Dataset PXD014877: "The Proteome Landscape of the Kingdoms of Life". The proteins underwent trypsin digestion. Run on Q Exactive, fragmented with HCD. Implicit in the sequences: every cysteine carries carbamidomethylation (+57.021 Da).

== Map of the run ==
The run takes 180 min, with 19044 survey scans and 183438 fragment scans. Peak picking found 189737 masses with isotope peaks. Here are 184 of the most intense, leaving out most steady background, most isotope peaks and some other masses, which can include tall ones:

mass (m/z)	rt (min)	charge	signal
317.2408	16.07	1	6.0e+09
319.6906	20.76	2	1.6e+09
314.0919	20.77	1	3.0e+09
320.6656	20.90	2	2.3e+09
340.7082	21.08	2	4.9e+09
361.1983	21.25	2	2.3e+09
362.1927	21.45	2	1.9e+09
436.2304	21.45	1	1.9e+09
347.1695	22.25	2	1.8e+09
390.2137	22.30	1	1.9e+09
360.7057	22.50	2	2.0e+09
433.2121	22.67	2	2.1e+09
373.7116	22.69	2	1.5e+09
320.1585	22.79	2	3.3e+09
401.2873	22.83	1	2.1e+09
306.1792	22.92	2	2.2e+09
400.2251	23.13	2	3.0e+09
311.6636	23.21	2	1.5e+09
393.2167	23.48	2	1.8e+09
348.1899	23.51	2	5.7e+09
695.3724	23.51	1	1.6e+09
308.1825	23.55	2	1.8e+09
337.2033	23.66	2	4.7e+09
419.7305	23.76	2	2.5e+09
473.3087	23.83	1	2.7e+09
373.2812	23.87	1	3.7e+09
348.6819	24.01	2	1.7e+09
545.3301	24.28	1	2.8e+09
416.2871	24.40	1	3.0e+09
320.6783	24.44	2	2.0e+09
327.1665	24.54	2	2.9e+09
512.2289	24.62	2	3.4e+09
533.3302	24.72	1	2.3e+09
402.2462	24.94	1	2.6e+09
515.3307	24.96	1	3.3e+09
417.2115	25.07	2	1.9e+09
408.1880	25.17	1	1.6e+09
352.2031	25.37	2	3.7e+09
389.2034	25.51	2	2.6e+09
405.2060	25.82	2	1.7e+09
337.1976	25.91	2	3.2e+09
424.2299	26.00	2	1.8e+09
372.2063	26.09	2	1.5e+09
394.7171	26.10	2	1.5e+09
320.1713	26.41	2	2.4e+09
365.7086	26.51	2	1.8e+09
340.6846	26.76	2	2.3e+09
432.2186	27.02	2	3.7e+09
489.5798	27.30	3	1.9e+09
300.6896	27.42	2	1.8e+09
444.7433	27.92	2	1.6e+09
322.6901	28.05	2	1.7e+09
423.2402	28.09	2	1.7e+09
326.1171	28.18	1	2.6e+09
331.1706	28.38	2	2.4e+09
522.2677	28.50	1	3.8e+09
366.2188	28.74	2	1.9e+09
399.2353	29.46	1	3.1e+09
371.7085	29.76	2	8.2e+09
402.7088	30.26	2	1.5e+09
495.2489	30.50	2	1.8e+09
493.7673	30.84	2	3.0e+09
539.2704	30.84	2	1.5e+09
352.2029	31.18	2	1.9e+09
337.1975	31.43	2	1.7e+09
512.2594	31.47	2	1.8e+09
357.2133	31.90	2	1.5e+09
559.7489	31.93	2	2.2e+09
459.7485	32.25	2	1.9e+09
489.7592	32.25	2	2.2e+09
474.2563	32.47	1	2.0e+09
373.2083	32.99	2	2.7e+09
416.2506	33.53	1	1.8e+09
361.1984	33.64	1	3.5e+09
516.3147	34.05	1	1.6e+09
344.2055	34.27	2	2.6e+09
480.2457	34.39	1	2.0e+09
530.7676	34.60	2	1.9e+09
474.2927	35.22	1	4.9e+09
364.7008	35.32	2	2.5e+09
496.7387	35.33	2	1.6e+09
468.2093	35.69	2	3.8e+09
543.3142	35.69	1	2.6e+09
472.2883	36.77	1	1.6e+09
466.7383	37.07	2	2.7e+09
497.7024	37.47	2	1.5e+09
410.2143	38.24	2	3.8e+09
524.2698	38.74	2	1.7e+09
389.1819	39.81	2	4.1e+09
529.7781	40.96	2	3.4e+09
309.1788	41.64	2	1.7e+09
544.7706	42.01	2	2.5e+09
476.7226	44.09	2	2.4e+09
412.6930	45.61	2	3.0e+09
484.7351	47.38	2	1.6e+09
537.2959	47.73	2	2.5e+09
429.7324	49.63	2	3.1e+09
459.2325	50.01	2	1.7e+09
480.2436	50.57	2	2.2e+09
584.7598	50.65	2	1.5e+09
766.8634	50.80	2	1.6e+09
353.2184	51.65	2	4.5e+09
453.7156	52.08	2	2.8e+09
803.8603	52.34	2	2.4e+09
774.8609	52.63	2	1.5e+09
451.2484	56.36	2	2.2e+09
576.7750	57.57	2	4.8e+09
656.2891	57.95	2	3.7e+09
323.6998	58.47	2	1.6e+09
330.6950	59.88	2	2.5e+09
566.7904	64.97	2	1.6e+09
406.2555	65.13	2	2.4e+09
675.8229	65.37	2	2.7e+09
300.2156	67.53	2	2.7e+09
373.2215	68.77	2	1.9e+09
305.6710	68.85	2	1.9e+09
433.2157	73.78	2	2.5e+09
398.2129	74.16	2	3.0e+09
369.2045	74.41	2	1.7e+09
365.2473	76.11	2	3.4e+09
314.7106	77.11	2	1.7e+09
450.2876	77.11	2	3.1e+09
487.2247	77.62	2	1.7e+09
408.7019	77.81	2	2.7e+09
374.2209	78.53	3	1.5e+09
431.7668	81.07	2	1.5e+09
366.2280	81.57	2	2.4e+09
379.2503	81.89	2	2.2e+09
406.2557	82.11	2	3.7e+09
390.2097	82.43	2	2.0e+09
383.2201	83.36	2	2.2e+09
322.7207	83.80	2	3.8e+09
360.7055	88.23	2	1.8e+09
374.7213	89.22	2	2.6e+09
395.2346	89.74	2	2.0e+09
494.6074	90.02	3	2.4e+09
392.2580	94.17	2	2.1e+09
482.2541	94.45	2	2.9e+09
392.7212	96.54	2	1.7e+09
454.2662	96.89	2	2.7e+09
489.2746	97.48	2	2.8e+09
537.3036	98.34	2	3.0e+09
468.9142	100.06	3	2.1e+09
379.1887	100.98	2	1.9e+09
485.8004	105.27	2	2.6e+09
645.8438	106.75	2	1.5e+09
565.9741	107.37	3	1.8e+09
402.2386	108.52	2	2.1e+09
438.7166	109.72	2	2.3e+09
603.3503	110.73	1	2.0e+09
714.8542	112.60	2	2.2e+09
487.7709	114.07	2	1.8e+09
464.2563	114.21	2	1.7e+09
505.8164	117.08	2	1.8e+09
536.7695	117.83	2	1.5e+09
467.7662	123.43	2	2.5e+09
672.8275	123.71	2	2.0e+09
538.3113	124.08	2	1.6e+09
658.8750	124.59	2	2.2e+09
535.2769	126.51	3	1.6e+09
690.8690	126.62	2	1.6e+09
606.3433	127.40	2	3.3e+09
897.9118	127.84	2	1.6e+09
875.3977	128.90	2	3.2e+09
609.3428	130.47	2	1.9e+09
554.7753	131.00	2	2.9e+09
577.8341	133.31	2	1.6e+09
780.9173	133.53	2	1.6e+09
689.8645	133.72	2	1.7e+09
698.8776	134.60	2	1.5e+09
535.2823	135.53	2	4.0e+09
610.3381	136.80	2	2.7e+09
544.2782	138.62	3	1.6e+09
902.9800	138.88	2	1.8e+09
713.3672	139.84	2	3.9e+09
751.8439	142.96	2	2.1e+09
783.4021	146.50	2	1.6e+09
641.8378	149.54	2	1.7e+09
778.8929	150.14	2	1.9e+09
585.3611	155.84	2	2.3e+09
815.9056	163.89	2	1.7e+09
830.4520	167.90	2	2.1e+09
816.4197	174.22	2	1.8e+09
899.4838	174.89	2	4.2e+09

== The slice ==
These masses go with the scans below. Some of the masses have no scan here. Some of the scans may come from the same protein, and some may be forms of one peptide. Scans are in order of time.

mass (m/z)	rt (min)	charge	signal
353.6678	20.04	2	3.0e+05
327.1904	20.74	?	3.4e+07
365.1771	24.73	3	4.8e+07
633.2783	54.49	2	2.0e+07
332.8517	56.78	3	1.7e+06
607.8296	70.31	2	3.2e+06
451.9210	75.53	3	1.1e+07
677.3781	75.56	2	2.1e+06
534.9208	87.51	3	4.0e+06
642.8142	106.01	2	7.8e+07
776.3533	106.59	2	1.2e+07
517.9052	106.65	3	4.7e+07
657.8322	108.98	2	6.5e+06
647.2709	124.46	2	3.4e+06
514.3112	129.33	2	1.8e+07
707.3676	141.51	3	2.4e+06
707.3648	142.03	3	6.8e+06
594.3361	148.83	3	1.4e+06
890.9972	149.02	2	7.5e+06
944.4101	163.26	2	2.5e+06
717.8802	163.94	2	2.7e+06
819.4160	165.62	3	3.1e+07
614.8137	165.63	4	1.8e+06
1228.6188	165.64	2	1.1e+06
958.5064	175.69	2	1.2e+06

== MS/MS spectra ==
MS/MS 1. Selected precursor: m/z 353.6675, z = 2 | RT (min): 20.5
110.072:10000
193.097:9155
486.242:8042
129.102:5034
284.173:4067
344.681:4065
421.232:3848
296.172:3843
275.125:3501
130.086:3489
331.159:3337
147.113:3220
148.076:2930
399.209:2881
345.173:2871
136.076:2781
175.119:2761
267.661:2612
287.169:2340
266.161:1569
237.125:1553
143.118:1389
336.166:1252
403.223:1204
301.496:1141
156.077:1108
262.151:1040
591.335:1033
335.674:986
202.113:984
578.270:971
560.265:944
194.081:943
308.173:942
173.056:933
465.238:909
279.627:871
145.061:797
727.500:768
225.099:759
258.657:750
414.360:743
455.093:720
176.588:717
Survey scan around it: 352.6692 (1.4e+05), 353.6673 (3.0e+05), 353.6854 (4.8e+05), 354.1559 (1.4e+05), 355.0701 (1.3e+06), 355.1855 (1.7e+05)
Hits: none found

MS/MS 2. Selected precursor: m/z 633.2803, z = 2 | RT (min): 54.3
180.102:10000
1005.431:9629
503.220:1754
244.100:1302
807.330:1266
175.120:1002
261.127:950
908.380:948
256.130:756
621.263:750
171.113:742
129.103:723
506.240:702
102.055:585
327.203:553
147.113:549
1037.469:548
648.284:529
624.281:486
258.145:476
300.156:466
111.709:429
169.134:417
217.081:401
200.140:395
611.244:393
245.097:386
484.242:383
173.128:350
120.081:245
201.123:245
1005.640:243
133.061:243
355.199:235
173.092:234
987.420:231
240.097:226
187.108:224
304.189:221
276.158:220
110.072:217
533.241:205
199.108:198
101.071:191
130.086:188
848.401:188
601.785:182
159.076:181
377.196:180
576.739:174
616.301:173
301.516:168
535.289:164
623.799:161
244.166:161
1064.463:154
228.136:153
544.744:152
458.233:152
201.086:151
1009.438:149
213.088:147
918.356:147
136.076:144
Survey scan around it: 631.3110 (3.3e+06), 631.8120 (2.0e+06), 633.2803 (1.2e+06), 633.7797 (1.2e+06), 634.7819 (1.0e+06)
Hits:
1. LM[+15.9949]PTADDEMAR (0.99)
Assigned peaks: [(102.06, "Imm-E"), (171.11, "internal-PT-CO"), (173.09, "internal-TA"), (175.12, "y1"), (199.11, "internal-PT"), (245.10, "internal-M[+15.9949]P"), (261.13, "b2"), (377.20, "y3"), (503.22, "y9(2+)"), (506.24, "y4"), (576.74, "y10(2+)"), (621.26, "y5"), (624.28, "precursor-H2O(2+)"), (807.33, "y7"), (908.38, "y8"), (987.42, "y9-H2O"), (1005.43, "y9")]

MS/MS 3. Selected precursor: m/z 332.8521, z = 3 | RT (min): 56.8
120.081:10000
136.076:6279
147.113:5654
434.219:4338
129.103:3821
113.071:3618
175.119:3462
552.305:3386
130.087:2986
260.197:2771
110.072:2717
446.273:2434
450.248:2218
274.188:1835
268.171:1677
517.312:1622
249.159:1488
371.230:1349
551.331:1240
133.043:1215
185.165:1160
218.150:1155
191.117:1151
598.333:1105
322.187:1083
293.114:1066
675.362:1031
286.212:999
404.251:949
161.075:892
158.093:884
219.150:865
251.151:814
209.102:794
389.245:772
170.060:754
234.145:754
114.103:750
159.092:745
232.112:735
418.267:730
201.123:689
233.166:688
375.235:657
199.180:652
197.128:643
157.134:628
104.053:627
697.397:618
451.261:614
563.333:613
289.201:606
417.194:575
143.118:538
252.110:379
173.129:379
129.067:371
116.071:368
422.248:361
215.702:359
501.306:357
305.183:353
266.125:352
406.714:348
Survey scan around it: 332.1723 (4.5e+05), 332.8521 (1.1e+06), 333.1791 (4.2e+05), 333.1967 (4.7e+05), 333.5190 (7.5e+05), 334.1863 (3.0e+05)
Hits:
1. ALHAGICVR (0.99)
Assigned peaks: [(110.07, "Imm-H"), (133.04, "Imm-C(cam)"), (157.13, "a2"), (158.09, "y1-NH3"), (175.12, "y1"), (209.10, "y3-NH3(2+)"), (266.13, "internal-HAG"), (274.19, "y2"), (322.19, "b3"), (406.71, "y7(2+)"), (417.19, "y3-NH3"), (434.22, "y3"), (450.25, "b5"), (563.33, "b6"), (675.36, "y6")]

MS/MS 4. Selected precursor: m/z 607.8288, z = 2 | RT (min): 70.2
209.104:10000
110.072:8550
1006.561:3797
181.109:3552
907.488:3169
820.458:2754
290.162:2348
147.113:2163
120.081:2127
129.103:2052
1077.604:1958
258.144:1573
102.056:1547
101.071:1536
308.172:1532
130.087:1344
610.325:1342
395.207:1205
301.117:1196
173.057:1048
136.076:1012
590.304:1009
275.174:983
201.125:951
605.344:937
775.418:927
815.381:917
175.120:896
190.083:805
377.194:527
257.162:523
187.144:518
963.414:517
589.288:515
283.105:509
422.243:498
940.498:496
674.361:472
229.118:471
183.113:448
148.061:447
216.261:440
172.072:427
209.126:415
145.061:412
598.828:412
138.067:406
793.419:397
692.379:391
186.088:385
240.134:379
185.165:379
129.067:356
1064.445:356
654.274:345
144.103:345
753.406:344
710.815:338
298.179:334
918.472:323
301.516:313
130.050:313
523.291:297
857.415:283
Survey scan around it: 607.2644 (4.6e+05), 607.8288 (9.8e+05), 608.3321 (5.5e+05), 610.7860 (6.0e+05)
Hits:
1. HAVSPISTFQK (0.99)
Assigned peaks: [(101.07, "Imm-Q"), (110.07, "Imm-H"), (120.08, "Imm-F"), (129.10, "y1-H2O"), (130.09, "y1-NH3"), (147.11, "y1"), (181.11, "a2"), (183.11, "internal-IS-H2O"), (201.13, "internal-IS"), (209.10, "b2"), (257.16, "y2-H2O"), (258.14, "y2-NH3"), (275.17, "y2"), (290.16, "b3-H2O"), (298.18, "internal-SPI"), (308.17, "b3"), (377.19, "b4-H2O"), (395.21, "b4"), (422.24, "y3"), (523.29, "y4"), (598.83, "precursor-H2O(2+)"), (605.34, "b6"), (610.33, "y5"), (674.36, "b7-H2O"), (692.38, "b7"), (775.42, "b8-H2O"), (793.42, "b8"), (820.46, "y7"), (907.49, "y8"), (940.50, "b9"), (1006.56, "y9"), (1077.60, "y10")]

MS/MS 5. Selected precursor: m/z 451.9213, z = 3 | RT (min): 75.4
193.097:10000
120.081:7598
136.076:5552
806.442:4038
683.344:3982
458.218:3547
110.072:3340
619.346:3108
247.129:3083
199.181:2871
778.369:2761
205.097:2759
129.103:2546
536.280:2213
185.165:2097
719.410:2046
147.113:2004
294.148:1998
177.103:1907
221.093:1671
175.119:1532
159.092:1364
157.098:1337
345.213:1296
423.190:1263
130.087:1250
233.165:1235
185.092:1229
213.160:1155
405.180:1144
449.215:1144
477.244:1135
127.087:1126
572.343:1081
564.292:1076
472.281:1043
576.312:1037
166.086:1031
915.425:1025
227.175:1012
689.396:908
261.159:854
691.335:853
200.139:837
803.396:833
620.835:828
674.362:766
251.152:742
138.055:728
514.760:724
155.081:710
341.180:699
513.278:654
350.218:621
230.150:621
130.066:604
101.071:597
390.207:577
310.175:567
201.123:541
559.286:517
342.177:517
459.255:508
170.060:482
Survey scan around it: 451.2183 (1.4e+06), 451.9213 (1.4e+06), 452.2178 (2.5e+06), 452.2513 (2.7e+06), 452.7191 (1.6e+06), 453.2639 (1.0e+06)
Hits:
1. LLVLHSDVSSQR (0.99)
Assigned peaks: [(101.07, "Imm-Q"), (110.07, "Imm-H"), (175.12, "y1"), (199.18, "a2"), (227.18, "b2"), (350.22, "internal-VLH"), (390.21, "y3"), (449.22, "y8-H2O(2+)"), (458.22, "y8(2+)"), (477.24, "y4"), (514.76, "y9(2+)"), (559.29, "y5-NH3"), (564.29, "y10(2+)"), (576.31, "y5"), (620.84, "y11(2+)"), (691.34, "y6"), (778.37, "y7"), (915.43, "y8")]

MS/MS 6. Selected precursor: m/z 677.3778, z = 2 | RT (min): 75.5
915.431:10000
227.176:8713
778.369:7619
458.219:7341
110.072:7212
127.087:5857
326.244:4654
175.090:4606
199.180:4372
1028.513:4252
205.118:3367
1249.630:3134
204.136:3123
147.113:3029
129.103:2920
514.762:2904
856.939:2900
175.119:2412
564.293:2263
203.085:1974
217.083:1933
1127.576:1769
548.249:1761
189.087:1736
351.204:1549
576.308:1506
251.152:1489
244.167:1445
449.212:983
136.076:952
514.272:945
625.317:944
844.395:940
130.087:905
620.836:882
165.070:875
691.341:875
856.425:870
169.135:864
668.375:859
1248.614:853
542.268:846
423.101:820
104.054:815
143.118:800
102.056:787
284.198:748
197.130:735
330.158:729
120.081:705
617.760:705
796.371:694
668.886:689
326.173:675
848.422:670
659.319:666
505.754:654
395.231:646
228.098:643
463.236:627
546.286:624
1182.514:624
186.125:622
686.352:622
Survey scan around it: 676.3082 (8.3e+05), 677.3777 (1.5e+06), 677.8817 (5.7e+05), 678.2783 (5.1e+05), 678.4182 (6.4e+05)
Same neutral mass as scan 5, at another charge and at about the same time. Shared peaks include that scan's y5, y6, y7, y8, y8(2+), y9(2+), y10(2+) and y11(2+).
Hits:
1. LLVLHSDVSSQR (0.99)
Assigned peaks: [(110.07, "Imm-H"), (175.12, "y1"), (199.18, "a2"), (227.18, "b2"), (251.15, "internal-LH"), (326.24, "b3"), (449.21, "y8-H2O(2+)"), (458.22, "y8(2+)"), (505.75, "y9-H2O(2+)"), (514.76, "y9(2+)"), (564.29, "y10(2+)"), (576.31, "y5"), (620.84, "y11(2+)"), (668.38, "precursor-H2O(2+)"), (691.34, "y6"), (778.37, "y7"), (915.43, "y8"), (1028.51, "y9"), (1127.58, "y10")]

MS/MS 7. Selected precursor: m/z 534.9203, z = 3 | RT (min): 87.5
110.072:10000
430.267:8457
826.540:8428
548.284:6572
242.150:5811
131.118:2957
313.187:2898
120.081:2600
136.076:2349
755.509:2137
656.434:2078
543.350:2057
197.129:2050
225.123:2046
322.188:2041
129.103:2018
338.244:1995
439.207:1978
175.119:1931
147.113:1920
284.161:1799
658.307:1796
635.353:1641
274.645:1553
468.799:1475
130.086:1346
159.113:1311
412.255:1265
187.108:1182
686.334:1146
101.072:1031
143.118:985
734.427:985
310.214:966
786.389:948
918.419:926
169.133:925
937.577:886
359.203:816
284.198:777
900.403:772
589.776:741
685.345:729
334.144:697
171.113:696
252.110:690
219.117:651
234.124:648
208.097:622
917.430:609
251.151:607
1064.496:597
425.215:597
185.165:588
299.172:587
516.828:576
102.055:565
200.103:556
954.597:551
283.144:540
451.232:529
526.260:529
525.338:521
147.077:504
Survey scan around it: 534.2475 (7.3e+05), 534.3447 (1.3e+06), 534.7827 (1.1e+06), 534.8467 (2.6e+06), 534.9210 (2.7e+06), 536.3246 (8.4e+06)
Hits:
1. SSIHNFMTHPEFR (0.99)
Assigned peaks: [(102.06, "Imm-E"), (110.07, "Imm-H"), (120.08, "Imm-F"), (147.08, "a2"), (175.12, "y1"), (274.65, "y4(2+)"), (322.19, "y2"), (425.22, "b4"), (439.21, "y10(3+)"), (451.23, "y3"), (548.28, "y4"), (589.78, "y9(2+)"), (658.31, "y10(2+)"), (685.35, "y5"), (686.33, "b6"), (786.39, "y6"), (900.40, "b8-H2O"), (917.43, "y7"), (918.42, "b8"), (1064.50, "y8")]

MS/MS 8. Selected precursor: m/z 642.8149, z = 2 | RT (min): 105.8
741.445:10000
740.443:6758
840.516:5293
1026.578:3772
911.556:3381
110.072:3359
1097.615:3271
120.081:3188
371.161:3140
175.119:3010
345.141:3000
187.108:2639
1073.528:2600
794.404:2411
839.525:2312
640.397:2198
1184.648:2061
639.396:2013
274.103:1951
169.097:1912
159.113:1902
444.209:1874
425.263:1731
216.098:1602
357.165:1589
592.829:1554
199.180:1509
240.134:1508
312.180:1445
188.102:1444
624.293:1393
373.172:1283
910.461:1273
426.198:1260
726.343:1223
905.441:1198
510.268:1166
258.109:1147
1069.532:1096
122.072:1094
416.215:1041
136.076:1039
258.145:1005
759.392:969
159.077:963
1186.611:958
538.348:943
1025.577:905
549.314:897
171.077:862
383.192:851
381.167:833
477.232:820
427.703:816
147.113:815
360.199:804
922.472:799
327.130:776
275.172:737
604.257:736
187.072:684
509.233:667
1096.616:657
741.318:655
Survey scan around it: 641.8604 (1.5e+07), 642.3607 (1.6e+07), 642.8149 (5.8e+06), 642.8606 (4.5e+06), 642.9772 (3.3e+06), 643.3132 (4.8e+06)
Hits:
1. NTFQGIFSDQK (0.99)
Assigned peaks: [(120.08, "Imm-F"), (147.11, "y1"), (188.10, "a2"), (216.10, "b2"), (258.15, "y2-NH3"), (275.17, "y2"), (373.17, "y3-NH3"), (477.23, "y4"), (794.40, "y7"), (905.44, "y8-NH3"), (922.47, "y8"), (1069.53, "y9")]
Further peaks fit a co-eluting peptide: VSADAVTTILHR/2 at m/z 641.86, with y1 175.12, b2 187.11, y2 312.18, y3 425.26, b5 444.21, y4 538.35, y5 639.40, y6 740.44, y9 1025.58, y10 1096.62

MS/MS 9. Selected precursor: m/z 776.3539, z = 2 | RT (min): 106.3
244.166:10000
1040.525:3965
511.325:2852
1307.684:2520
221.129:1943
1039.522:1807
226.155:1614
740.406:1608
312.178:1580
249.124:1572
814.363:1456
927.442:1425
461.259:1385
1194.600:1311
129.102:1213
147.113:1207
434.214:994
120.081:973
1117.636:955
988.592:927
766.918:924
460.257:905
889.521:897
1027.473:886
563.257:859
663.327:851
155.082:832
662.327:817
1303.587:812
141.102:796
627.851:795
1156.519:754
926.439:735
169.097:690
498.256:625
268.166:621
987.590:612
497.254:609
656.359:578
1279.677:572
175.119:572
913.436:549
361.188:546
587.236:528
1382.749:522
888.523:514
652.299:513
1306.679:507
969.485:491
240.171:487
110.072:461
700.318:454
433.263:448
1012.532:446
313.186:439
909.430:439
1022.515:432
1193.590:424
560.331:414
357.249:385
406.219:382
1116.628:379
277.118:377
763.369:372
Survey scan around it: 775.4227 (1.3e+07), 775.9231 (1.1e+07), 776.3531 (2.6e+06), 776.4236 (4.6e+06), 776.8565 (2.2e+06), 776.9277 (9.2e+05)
Hits:
1. TFFENVNLCDHR (0.99)
Assigned peaks: [(110.07, "Imm-H"), (120.08, "Imm-F"), (175.12, "y1"), (221.13, "a2"), (249.12, "b2"), (312.18, "y2"), (587.24, "y4"), (652.30, "y10(2+)"), (700.32, "y5"), (814.36, "y6"), (913.44, "y7"), (1027.47, "y8"), (1156.52, "y9"), (1303.59, "y10")]

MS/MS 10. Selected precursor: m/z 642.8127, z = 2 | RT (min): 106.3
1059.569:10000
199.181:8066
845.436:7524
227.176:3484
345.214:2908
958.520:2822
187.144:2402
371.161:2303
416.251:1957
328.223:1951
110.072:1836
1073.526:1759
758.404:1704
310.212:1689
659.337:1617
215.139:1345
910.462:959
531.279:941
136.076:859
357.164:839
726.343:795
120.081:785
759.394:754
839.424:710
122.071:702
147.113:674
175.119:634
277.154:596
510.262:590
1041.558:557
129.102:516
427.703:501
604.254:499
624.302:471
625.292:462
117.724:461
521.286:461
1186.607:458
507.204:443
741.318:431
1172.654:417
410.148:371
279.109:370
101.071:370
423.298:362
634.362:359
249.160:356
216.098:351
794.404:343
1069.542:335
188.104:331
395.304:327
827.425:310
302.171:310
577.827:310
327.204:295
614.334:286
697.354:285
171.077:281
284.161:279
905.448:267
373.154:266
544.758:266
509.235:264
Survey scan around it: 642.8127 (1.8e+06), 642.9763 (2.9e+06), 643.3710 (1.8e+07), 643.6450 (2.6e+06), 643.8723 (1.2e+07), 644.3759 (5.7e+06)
Hits: unknown

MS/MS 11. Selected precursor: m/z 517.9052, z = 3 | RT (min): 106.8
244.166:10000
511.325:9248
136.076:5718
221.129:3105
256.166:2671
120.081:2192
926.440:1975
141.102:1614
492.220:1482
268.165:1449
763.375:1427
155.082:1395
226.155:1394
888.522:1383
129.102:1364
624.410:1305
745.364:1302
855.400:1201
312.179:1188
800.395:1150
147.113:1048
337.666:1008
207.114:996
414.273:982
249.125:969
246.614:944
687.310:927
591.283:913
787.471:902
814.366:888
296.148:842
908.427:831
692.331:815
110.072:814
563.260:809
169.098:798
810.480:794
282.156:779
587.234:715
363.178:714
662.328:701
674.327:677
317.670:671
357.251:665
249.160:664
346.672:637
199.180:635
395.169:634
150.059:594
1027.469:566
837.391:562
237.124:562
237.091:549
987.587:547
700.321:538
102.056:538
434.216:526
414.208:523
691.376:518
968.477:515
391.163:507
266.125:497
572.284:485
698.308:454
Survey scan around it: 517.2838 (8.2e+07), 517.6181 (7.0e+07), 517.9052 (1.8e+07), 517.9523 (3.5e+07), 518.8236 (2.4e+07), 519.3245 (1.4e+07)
Same neutral mass as scan 9, in a different charge state and at about the same time. Shared peaks include that scan's b2, y2, y4, y5, y6 and y8.
Hits:
1. TFFENVNLCDHR (0.90)
Assigned peaks: [(102.06, "Imm-E"), (110.07, "Imm-H"), (120.08, "Imm-F"), (221.13, "a2"), (249.13, "b2"), (312.18, "y2"), (587.23, "y4"), (700.32, "y5"), (814.37, "y6"), (1027.47, "y8")]

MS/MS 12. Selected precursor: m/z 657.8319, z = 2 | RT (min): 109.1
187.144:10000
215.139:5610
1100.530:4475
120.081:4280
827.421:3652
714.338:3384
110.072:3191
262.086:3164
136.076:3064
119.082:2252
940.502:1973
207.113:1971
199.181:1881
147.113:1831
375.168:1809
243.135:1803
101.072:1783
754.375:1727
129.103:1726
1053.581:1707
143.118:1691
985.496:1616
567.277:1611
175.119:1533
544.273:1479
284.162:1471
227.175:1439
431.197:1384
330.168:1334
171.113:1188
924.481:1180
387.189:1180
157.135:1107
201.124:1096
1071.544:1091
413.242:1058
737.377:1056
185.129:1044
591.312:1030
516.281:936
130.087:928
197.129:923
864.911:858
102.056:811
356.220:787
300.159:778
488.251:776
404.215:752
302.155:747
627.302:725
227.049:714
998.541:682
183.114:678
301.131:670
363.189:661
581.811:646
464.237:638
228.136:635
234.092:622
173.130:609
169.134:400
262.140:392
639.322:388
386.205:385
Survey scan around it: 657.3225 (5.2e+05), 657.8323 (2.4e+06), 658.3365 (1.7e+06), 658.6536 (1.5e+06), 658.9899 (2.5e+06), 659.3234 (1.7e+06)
Hits:
1. TLDSALFYQEK (0.99)
Assigned peaks: [(101.07, "Imm-Q"), (102.06, "Imm-E"), (120.08, "Imm-F"), (129.10, "y1-H2O"), (130.09, "y1-NH3"), (136.08, "Imm-Y"), (147.11, "y1"), (157.14, "internal-AL-CO"), (185.13, "internal-AL"), (187.14, "a2"), (197.13, "b2-H2O"), (215.14, "b2"), (330.17, "b3"), (386.21, "y3-H2O"), (387.19, "y3-NH3"), (404.22, "y3"), (567.28, "y4"), (714.34, "y5"), (827.42, "y6"), (985.50, "y8"), (1100.53, "y9")]

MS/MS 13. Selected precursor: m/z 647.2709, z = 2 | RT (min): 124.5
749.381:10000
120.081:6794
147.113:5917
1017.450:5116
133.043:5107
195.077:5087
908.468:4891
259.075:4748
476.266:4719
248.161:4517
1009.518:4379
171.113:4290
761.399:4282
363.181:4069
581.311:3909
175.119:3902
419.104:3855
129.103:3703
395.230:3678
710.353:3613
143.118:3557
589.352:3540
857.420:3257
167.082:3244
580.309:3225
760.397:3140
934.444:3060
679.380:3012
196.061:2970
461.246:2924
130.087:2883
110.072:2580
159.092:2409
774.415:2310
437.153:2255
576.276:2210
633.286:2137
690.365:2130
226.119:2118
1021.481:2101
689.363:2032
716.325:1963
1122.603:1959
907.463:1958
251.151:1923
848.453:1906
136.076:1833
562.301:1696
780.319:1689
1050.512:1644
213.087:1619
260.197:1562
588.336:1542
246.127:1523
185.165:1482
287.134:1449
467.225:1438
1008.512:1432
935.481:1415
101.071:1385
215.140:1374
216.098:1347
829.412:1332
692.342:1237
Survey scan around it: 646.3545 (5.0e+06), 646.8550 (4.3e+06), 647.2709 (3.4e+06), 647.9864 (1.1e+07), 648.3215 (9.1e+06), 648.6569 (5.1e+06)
Hits:
1. EM[+15.9949]CFEWFTK (0.90)
Assigned peaks: [(120.08, "Imm-F"), (129.10, "y1-H2O"), (130.09, "y1-NH3"), (133.04, "Imm-C(cam)"), (147.11, "y1"), (159.09, "Imm-W"), (213.09, "b2-CH4SO"), (248.16, "y2"), (259.08, "b2-H2O"), (395.23, "y3"), (419.10, "b3-H2O"), (437.15, "internal-CFE"), (581.31, "y4"), (692.34, "y5-H2O"), (710.35, "y5"), (857.42, "y6"), (1017.45, "y7")]

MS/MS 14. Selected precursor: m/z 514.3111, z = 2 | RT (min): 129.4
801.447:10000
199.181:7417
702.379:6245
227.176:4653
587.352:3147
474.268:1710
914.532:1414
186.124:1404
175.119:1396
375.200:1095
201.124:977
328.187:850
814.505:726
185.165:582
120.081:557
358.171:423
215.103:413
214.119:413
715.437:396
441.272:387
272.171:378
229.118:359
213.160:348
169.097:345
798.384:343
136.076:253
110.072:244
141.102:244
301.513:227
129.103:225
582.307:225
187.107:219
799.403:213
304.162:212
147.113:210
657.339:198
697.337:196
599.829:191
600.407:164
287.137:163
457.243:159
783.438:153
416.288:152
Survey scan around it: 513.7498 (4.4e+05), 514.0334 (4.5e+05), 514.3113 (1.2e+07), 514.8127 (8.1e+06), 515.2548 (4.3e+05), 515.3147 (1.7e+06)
Hits:
1. LLVDLVAER (0.99)
Assigned peaks: [(175.12, "y1"), (185.17, "internal-LV-CO"), (187.11, "internal-VD-CO"), (199.18, "a2"), (201.12, "internal-DL-CO"), (213.16, "internal-LV"), (215.10, "internal-VD"), (227.18, "b2"), (229.12, "internal-DL"), (287.14, "y2-NH3"), (304.16, "y2"), (328.19, "internal-LVD"), (358.17, "y3-NH3"), (375.20, "y3"), (441.27, "b4"), (457.24, "y4-NH3"), (474.27, "y4"), (587.35, "y5"), (702.38, "y6"), (783.44, "y7-H2O"), (801.45, "y7"), (914.53, "y8")]

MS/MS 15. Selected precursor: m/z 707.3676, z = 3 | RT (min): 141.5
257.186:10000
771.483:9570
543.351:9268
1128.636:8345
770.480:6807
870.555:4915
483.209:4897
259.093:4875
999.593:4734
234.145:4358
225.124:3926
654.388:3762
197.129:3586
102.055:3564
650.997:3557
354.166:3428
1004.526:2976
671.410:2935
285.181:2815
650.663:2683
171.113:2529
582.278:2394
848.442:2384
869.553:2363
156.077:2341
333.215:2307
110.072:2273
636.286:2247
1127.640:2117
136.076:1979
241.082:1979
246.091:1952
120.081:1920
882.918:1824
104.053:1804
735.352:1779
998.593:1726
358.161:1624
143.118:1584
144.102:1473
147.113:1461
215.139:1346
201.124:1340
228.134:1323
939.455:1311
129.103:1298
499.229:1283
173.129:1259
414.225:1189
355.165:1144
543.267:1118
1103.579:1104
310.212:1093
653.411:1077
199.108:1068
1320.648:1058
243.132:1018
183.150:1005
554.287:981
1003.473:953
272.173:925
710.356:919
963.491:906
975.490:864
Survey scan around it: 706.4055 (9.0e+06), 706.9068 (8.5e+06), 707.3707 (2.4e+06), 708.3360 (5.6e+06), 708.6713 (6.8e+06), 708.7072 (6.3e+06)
Hits:
1. VAPTENYELVGVIVHSGQAH (0.90)
Assigned peaks: [(102.06, "Imm-E"), (110.07, "Imm-H"), (136.08, "Imm-Y"), (143.12, "a2"), (156.08, "y1"), (171.11, "b2"), (499.23, "y5"), (636.29, "y6"), (650.66, "y18(3+)"), (651.00, "y18(3+) iso1"), (735.35, "y7"), (848.44, "y8"), (975.49, "y18(2+)"), (1004.53, "y10")]

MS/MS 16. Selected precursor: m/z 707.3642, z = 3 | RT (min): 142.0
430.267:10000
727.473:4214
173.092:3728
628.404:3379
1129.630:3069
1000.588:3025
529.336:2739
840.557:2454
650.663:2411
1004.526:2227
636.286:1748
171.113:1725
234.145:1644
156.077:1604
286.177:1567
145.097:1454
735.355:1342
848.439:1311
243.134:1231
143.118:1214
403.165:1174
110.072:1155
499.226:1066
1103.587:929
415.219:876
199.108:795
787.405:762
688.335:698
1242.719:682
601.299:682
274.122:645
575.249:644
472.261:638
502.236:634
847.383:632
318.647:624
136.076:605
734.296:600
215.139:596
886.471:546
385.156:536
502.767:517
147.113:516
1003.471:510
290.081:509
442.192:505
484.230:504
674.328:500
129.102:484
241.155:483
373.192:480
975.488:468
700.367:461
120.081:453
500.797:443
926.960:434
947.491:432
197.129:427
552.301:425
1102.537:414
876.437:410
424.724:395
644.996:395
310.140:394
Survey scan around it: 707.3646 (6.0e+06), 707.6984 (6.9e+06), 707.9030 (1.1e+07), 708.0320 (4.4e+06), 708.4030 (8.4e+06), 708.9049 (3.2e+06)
Same precursor as scan 15. The peaks in common include scan 15's y1, y5, y6, y7, y8, y10, y18(2+) and y18(3+).
Hits:
1. VAPTENYELVGVIVHSGQAH (0.99)
Assigned peaks: [(110.07, "Imm-H"), (136.08, "Imm-Y"), (143.12, "a2"), (156.08, "y1"), (171.11, "b2"), (318.65, "y6(2+)"), (424.72, "y8(2+)"), (442.19, "internal-PTEN"), (499.23, "y5"), (502.77, "y10(2+)"), (552.30, "y11(2+)"), (636.29, "y6"), (650.66, "y18(3+)"), (734.30, "internal-PTENYE"), (735.36, "y7"), (848.44, "y8"), (876.44, "y16(2+)"), (926.96, "y17(2+)"), (975.49, "y18(2+)"), (1004.53, "y10"), (1103.59, "y11")]

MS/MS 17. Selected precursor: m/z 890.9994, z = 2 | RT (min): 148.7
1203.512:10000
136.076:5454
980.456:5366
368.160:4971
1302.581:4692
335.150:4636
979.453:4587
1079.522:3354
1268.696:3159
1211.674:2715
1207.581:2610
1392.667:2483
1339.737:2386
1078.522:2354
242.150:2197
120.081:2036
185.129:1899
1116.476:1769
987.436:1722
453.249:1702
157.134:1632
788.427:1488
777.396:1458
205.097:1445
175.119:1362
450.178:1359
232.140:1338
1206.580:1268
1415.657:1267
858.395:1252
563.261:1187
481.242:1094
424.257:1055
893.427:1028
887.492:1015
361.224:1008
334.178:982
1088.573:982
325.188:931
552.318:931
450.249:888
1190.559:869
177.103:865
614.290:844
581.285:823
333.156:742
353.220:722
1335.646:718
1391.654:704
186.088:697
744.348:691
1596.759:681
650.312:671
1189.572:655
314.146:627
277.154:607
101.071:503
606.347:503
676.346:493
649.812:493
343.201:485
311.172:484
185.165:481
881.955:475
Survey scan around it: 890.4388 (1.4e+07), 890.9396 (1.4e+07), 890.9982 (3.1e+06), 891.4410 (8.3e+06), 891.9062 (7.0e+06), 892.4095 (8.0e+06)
Hits:
1. LAASVAGPGGLVGATLVDGR (0.90)
Assigned peaks: [(157.13, "a2"), (175.12, "y1"), (185.13, "b2"), (232.14, "y2"), (325.19, "b4-H2O"), (343.20, "b4"), (424.26, "b5-H2O"), (552.32, "b7-H2O"), (606.35, "y13(2+)"), (788.43, "y8"), (887.49, "y9"), (1211.67, "y13"), (1268.70, "y14"), (1339.74, "y15")]

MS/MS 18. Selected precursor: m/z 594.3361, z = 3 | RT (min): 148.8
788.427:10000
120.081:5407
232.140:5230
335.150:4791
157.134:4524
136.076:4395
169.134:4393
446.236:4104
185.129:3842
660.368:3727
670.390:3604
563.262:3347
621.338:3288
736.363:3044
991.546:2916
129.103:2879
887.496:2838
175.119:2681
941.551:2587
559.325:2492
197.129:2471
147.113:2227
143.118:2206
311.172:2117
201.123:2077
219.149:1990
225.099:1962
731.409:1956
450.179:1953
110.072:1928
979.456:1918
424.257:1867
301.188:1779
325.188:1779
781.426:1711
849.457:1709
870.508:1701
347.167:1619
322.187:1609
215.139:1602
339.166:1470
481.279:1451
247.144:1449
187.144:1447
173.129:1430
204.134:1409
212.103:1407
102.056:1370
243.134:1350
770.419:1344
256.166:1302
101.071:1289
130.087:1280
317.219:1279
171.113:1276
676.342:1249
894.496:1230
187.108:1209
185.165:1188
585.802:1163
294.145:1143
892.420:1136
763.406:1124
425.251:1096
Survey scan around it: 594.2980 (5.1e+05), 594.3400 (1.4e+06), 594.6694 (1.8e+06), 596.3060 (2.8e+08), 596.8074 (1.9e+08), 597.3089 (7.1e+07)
Same neutral mass as scan 17, at another charge and at about the same time. The peaks in common include scan 17's b2, y1, y2, y8 and y9.
Hits:
1. LAASVAGPGGLVGATLVDGR (0.99)
Assigned peaks: [(157.13, "a2"), (175.12, "y1"), (185.13, "b2"), (212.10, "internal-GPG"), (232.14, "y2"), (256.17, "b3"), (325.19, "b4-H2O"), (347.17, "y3"), (424.26, "b5-H2O"), (446.24, "y4"), (481.28, "internal-PGGLVG"), (559.33, "y5"), (660.37, "y6"), (731.41, "y7"), (770.42, "y8-H2O"), (781.43, "b10"), (788.43, "y8"), (887.50, "y9")]

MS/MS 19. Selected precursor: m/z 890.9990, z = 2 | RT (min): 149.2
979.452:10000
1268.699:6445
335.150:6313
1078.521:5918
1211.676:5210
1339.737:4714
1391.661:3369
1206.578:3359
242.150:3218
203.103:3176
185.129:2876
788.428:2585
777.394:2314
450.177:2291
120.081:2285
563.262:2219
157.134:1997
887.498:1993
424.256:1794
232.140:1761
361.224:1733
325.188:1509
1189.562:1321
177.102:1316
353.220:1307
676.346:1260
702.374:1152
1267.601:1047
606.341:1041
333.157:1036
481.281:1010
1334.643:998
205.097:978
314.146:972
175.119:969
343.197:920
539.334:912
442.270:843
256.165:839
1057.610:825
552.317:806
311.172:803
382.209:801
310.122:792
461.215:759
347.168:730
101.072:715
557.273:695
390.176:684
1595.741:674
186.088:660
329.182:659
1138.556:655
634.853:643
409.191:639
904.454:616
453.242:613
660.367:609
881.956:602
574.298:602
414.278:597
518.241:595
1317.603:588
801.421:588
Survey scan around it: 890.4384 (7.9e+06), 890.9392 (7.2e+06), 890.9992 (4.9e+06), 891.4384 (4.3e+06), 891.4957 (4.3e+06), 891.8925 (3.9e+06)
The same precursor as scan 17. Recurring here: scan 17's y1, y2, y8, y9, y13, y13(2+), y14 and y15.
Hits:
1. LAASVAGPGGLVGATLVDGR (0.99)
Assigned peaks: [(157.13, "a2"), (175.12, "y1"), (185.13, "b2"), (232.14, "y2"), (256.17, "b3"), (325.19, "b4-H2O"), (329.18, "internal-AASV"), (343.20, "b4"), (347.17, "y3"), (424.26, "b5-H2O"), (442.27, "b5"), (481.28, "internal-PGGLVG"), (552.32, "b7-H2O"), (606.34, "y13(2+)"), (634.85, "y14(2+)"), (660.37, "y6"), (788.43, "y8"), (887.50, "y9"), (1057.61, "y11"), (1211.68, "y13"), (1268.70, "y14"), (1339.74, "y15")]

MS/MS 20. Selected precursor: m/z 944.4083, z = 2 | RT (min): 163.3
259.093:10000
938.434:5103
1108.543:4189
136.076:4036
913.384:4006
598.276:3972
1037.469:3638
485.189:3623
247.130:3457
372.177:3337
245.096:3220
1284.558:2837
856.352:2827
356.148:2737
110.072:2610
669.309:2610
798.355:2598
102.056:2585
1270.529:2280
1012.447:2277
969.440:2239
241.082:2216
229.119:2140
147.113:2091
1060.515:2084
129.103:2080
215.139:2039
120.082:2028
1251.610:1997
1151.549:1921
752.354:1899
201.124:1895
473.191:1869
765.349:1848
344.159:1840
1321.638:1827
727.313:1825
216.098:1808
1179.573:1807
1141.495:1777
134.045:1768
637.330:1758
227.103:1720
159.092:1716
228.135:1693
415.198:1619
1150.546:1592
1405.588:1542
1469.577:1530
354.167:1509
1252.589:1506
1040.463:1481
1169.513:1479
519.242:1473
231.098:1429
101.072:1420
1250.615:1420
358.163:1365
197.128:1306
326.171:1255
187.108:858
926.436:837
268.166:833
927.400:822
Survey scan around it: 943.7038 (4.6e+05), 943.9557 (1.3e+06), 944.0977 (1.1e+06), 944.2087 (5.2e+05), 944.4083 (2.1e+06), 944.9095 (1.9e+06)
Hits:
1. EEIPEEELAEDVEEID (0.90)
Assigned peaks: [(102.06, "a1"), (134.05, "y1"), (229.12, "y2-H2O"), (231.10, "a2"), (241.08, "b2-H2O"), (247.13, "y2"), (259.09, "b2"), (354.17, "b3-H2O"), (356.15, "internal-PEE"), (358.16, "y3-H2O"), (372.18, "b3"), (473.19, "internal-EDVE"), (485.19, "internal-PEEE"), (598.28, "b5"), (669.31, "internal-PEEELA"), (727.31, "b6"), (856.35, "b7"), (969.44, "b8"), (1040.46, "b9"), (1169.51, "b10"), (1284.56, "b11")]

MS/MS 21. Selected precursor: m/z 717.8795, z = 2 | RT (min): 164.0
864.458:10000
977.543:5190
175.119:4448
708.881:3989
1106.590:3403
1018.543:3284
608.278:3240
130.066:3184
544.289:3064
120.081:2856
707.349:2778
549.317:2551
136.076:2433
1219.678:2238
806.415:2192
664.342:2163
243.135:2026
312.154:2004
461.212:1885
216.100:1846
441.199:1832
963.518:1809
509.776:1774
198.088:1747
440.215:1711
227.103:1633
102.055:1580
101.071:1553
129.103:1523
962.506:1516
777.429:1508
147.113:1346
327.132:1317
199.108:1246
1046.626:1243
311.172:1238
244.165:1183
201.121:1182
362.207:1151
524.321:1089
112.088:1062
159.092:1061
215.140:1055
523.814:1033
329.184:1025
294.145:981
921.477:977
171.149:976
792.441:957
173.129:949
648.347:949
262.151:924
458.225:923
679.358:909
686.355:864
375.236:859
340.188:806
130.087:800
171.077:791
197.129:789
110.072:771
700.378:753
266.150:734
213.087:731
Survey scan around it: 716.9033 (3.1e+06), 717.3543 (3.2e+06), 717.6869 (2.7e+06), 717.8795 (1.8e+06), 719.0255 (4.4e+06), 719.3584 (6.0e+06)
Hits:
1. QSLEISLDQFVR (0.99)
Assigned peaks: [(101.07, "a1"), (102.06, "Imm-E"), (112.09, "Imm-R-NH3"), (120.08, "Imm-F"), (175.12, "y1"), (198.09, "b2-H2O"), (215.14, "internal-LE-CO"), (216.10, "b2"), (243.14, "internal-LE"), (311.17, "b3-H2O"), (312.15, "b3-NH3"), (329.18, "b3"), (440.22, "b4-H2O"), (441.20, "b4-NH3"), (458.23, "b4"), (549.32, "y4"), (664.34, "y5"), (708.88, "precursor-H2O(2+)"), (777.43, "y6"), (864.46, "y7"), (977.54, "y8"), (1106.59, "y9"), (1219.68, "y10")]

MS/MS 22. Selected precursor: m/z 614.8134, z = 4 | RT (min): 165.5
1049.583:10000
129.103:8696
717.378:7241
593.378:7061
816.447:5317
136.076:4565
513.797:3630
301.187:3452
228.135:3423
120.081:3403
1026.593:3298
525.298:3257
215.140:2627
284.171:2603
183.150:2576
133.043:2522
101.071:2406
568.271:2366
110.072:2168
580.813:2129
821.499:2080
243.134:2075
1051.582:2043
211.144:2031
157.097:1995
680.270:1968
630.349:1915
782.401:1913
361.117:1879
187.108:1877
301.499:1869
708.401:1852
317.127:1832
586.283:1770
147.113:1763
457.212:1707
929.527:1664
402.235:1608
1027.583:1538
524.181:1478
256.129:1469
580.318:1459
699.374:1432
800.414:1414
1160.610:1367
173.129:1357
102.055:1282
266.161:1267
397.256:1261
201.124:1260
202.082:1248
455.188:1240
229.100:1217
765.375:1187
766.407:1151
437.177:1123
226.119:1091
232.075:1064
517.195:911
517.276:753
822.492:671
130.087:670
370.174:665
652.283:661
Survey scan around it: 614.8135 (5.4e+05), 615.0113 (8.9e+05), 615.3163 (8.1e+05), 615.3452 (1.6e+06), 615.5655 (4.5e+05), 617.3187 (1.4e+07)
Hits:
1. GVCAEYLNSSVVQPMLDPVIHK (0.99)
Assigned peaks: [(101.07, "Imm-Q"), (102.06, "Imm-E"), (110.07, "Imm-H"), (129.10, "a2"), (130.09, "y1-NH3"), (133.04, "Imm-C(cam)"), (136.08, "Imm-Y"), (147.11, "y1"), (157.10, "b2"), (187.11, "internal-SV"), (202.08, "internal-NS"), (226.12, "internal-QP"), (228.14, "internal-LN"), (229.10, "internal-PM"), (232.08, "internal-CA"), (266.16, "y2-H2O"), (284.17, "y2"), (317.13, "b3"), (361.12, "internal-CAE"), (397.26, "y3"), (457.21, "internal-PMLD"), (524.18, "internal-CAEY"), (525.30, "y9(2+)"), (580.32, "y10-H2O(2+)"), (580.81, "y10-NH3(2+)"), (593.38, "y5"), (630.35, "y11-NH3(2+)"), (680.27, "b6"), (708.40, "y6"), (800.41, "y21(3+)"), (821.50, "y7"), (1049.58, "y9"), (1160.61, "y10-NH3")]

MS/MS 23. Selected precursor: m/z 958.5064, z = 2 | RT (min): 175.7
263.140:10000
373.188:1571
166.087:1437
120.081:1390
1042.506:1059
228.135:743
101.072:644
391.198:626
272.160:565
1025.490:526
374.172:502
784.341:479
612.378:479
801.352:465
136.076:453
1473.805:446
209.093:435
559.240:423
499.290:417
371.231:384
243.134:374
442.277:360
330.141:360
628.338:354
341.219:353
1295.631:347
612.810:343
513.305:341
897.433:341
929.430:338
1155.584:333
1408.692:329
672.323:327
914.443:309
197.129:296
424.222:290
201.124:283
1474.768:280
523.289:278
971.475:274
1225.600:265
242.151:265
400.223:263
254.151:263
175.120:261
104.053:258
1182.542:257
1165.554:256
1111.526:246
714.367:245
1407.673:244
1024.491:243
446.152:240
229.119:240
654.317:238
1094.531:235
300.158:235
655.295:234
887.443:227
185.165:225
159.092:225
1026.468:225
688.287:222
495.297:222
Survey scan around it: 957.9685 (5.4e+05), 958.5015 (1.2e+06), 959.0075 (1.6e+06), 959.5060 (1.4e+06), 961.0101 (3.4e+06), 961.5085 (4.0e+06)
Hits:
1. LNSEDIELGAISALVQPF (0.99)
Assigned peaks: [(101.07, "Imm-Q"), (120.08, "Imm-F"), (166.09, "y1"), (201.12, "internal-IS"), (228.14, "b2"), (229.12, "internal-DI"), (242.15, "internal-LGA"), (243.13, "internal-IE"), (254.15, "internal-AIS-H2O"), (263.14, "y2"), (272.16, "internal-AIS"), (300.16, "internal-ELG"), (341.22, "internal-LVQ"), (371.23, "internal-SALV"), (373.19, "y3-H2O"), (374.17, "y3-NH3"), (391.20, "y3"), (446.15, "internal-NSED"), (559.24, "b5"), (654.32, "b6-H2O"), (655.30, "b6-NH3"), (672.32, "b6"), (784.34, "b7-NH3"), (801.35, "b7"), (897.43, "b8-NH3"), (914.44, "b8"), (971.48, "b9"), (1024.49, "b10-H2O"), (1025.49, "b10-NH3"), (1042.51, "b10"), (1155.58, "b11"), (1225.60, "b12-NH3"), (1295.63, "b13-H2O")]

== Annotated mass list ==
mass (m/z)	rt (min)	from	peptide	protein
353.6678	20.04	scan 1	unknown	-
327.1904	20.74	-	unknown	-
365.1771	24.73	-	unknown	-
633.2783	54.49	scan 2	LM[+15.9949]PTADDEMAR	USP24
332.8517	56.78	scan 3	ALHAGICVR	USP24
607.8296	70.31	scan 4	HAVSPISTFQK	USP24
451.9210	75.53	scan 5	LLVLHSDVSSQR	USP24
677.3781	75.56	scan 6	LLVLHSDVSSQR	USP24
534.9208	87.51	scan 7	SSIHNFMTHPEFR	ATP2B1
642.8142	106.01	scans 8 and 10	NTFQGIFSDQK	USP24
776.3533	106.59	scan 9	TFFENVNLCDHR	USP24
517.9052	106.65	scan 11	TFFENVNLCDHR	USP24
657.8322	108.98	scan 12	TLDSALFYQEK	USP24
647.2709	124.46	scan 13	EM[+15.9949]CFEWFTK	USP24
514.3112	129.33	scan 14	LLVDLVAER	USP24
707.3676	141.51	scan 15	VAPTENYELVGVIVHSGQAH	USP24
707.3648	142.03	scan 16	VAPTENYELVGVIVHSGQAH	USP24
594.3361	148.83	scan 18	LAASVAGPGGLVGATLVDGR	USP24
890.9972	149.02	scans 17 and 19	LAASVAGPGGLVGATLVDGR	USP24
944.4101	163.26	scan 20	EEIPEEELAEDVEEID	ATP2B1
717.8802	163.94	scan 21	QSLEISLDQFVR	USP24
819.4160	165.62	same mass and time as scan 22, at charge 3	GVCAEYLNSSVVQPMLDPVIHK	USP24
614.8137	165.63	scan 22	GVCAEYLNSSVVQPMLDPVIHK	USP24
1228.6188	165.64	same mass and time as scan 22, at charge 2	GVCAEYLNSSVVQPMLDPVIHK	USP24
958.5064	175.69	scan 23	LNSEDIELGAISALVQPF	USP24

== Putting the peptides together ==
- Scans 2, 3, 4, 5, 6, 8, 9, 11, 12, 13, 14, 15, 16, 17, 18, 19, 21, 22 and 23: 14 peptides of Ubiquitin carboxyl-terminal hydrolase 24 (USP24, A0A8V0ZQ83). These scans cover residues 204-212, 259-269, 295-334, 675-694, 743-751, 787-798, 1177-1187, 1379-1387, 1792-1802, 1828-1839, 1940-1959, 2237-2247 and 2338-2349 of its 2612 residues.
- Scans 7 and 20: 2 peptides of Plasma membrane calcium-transporting ATPase 1 (ATP2B1, Q98SH2). These scans cover residues 1064-1079 and 1124-1136 of its 1205 residues.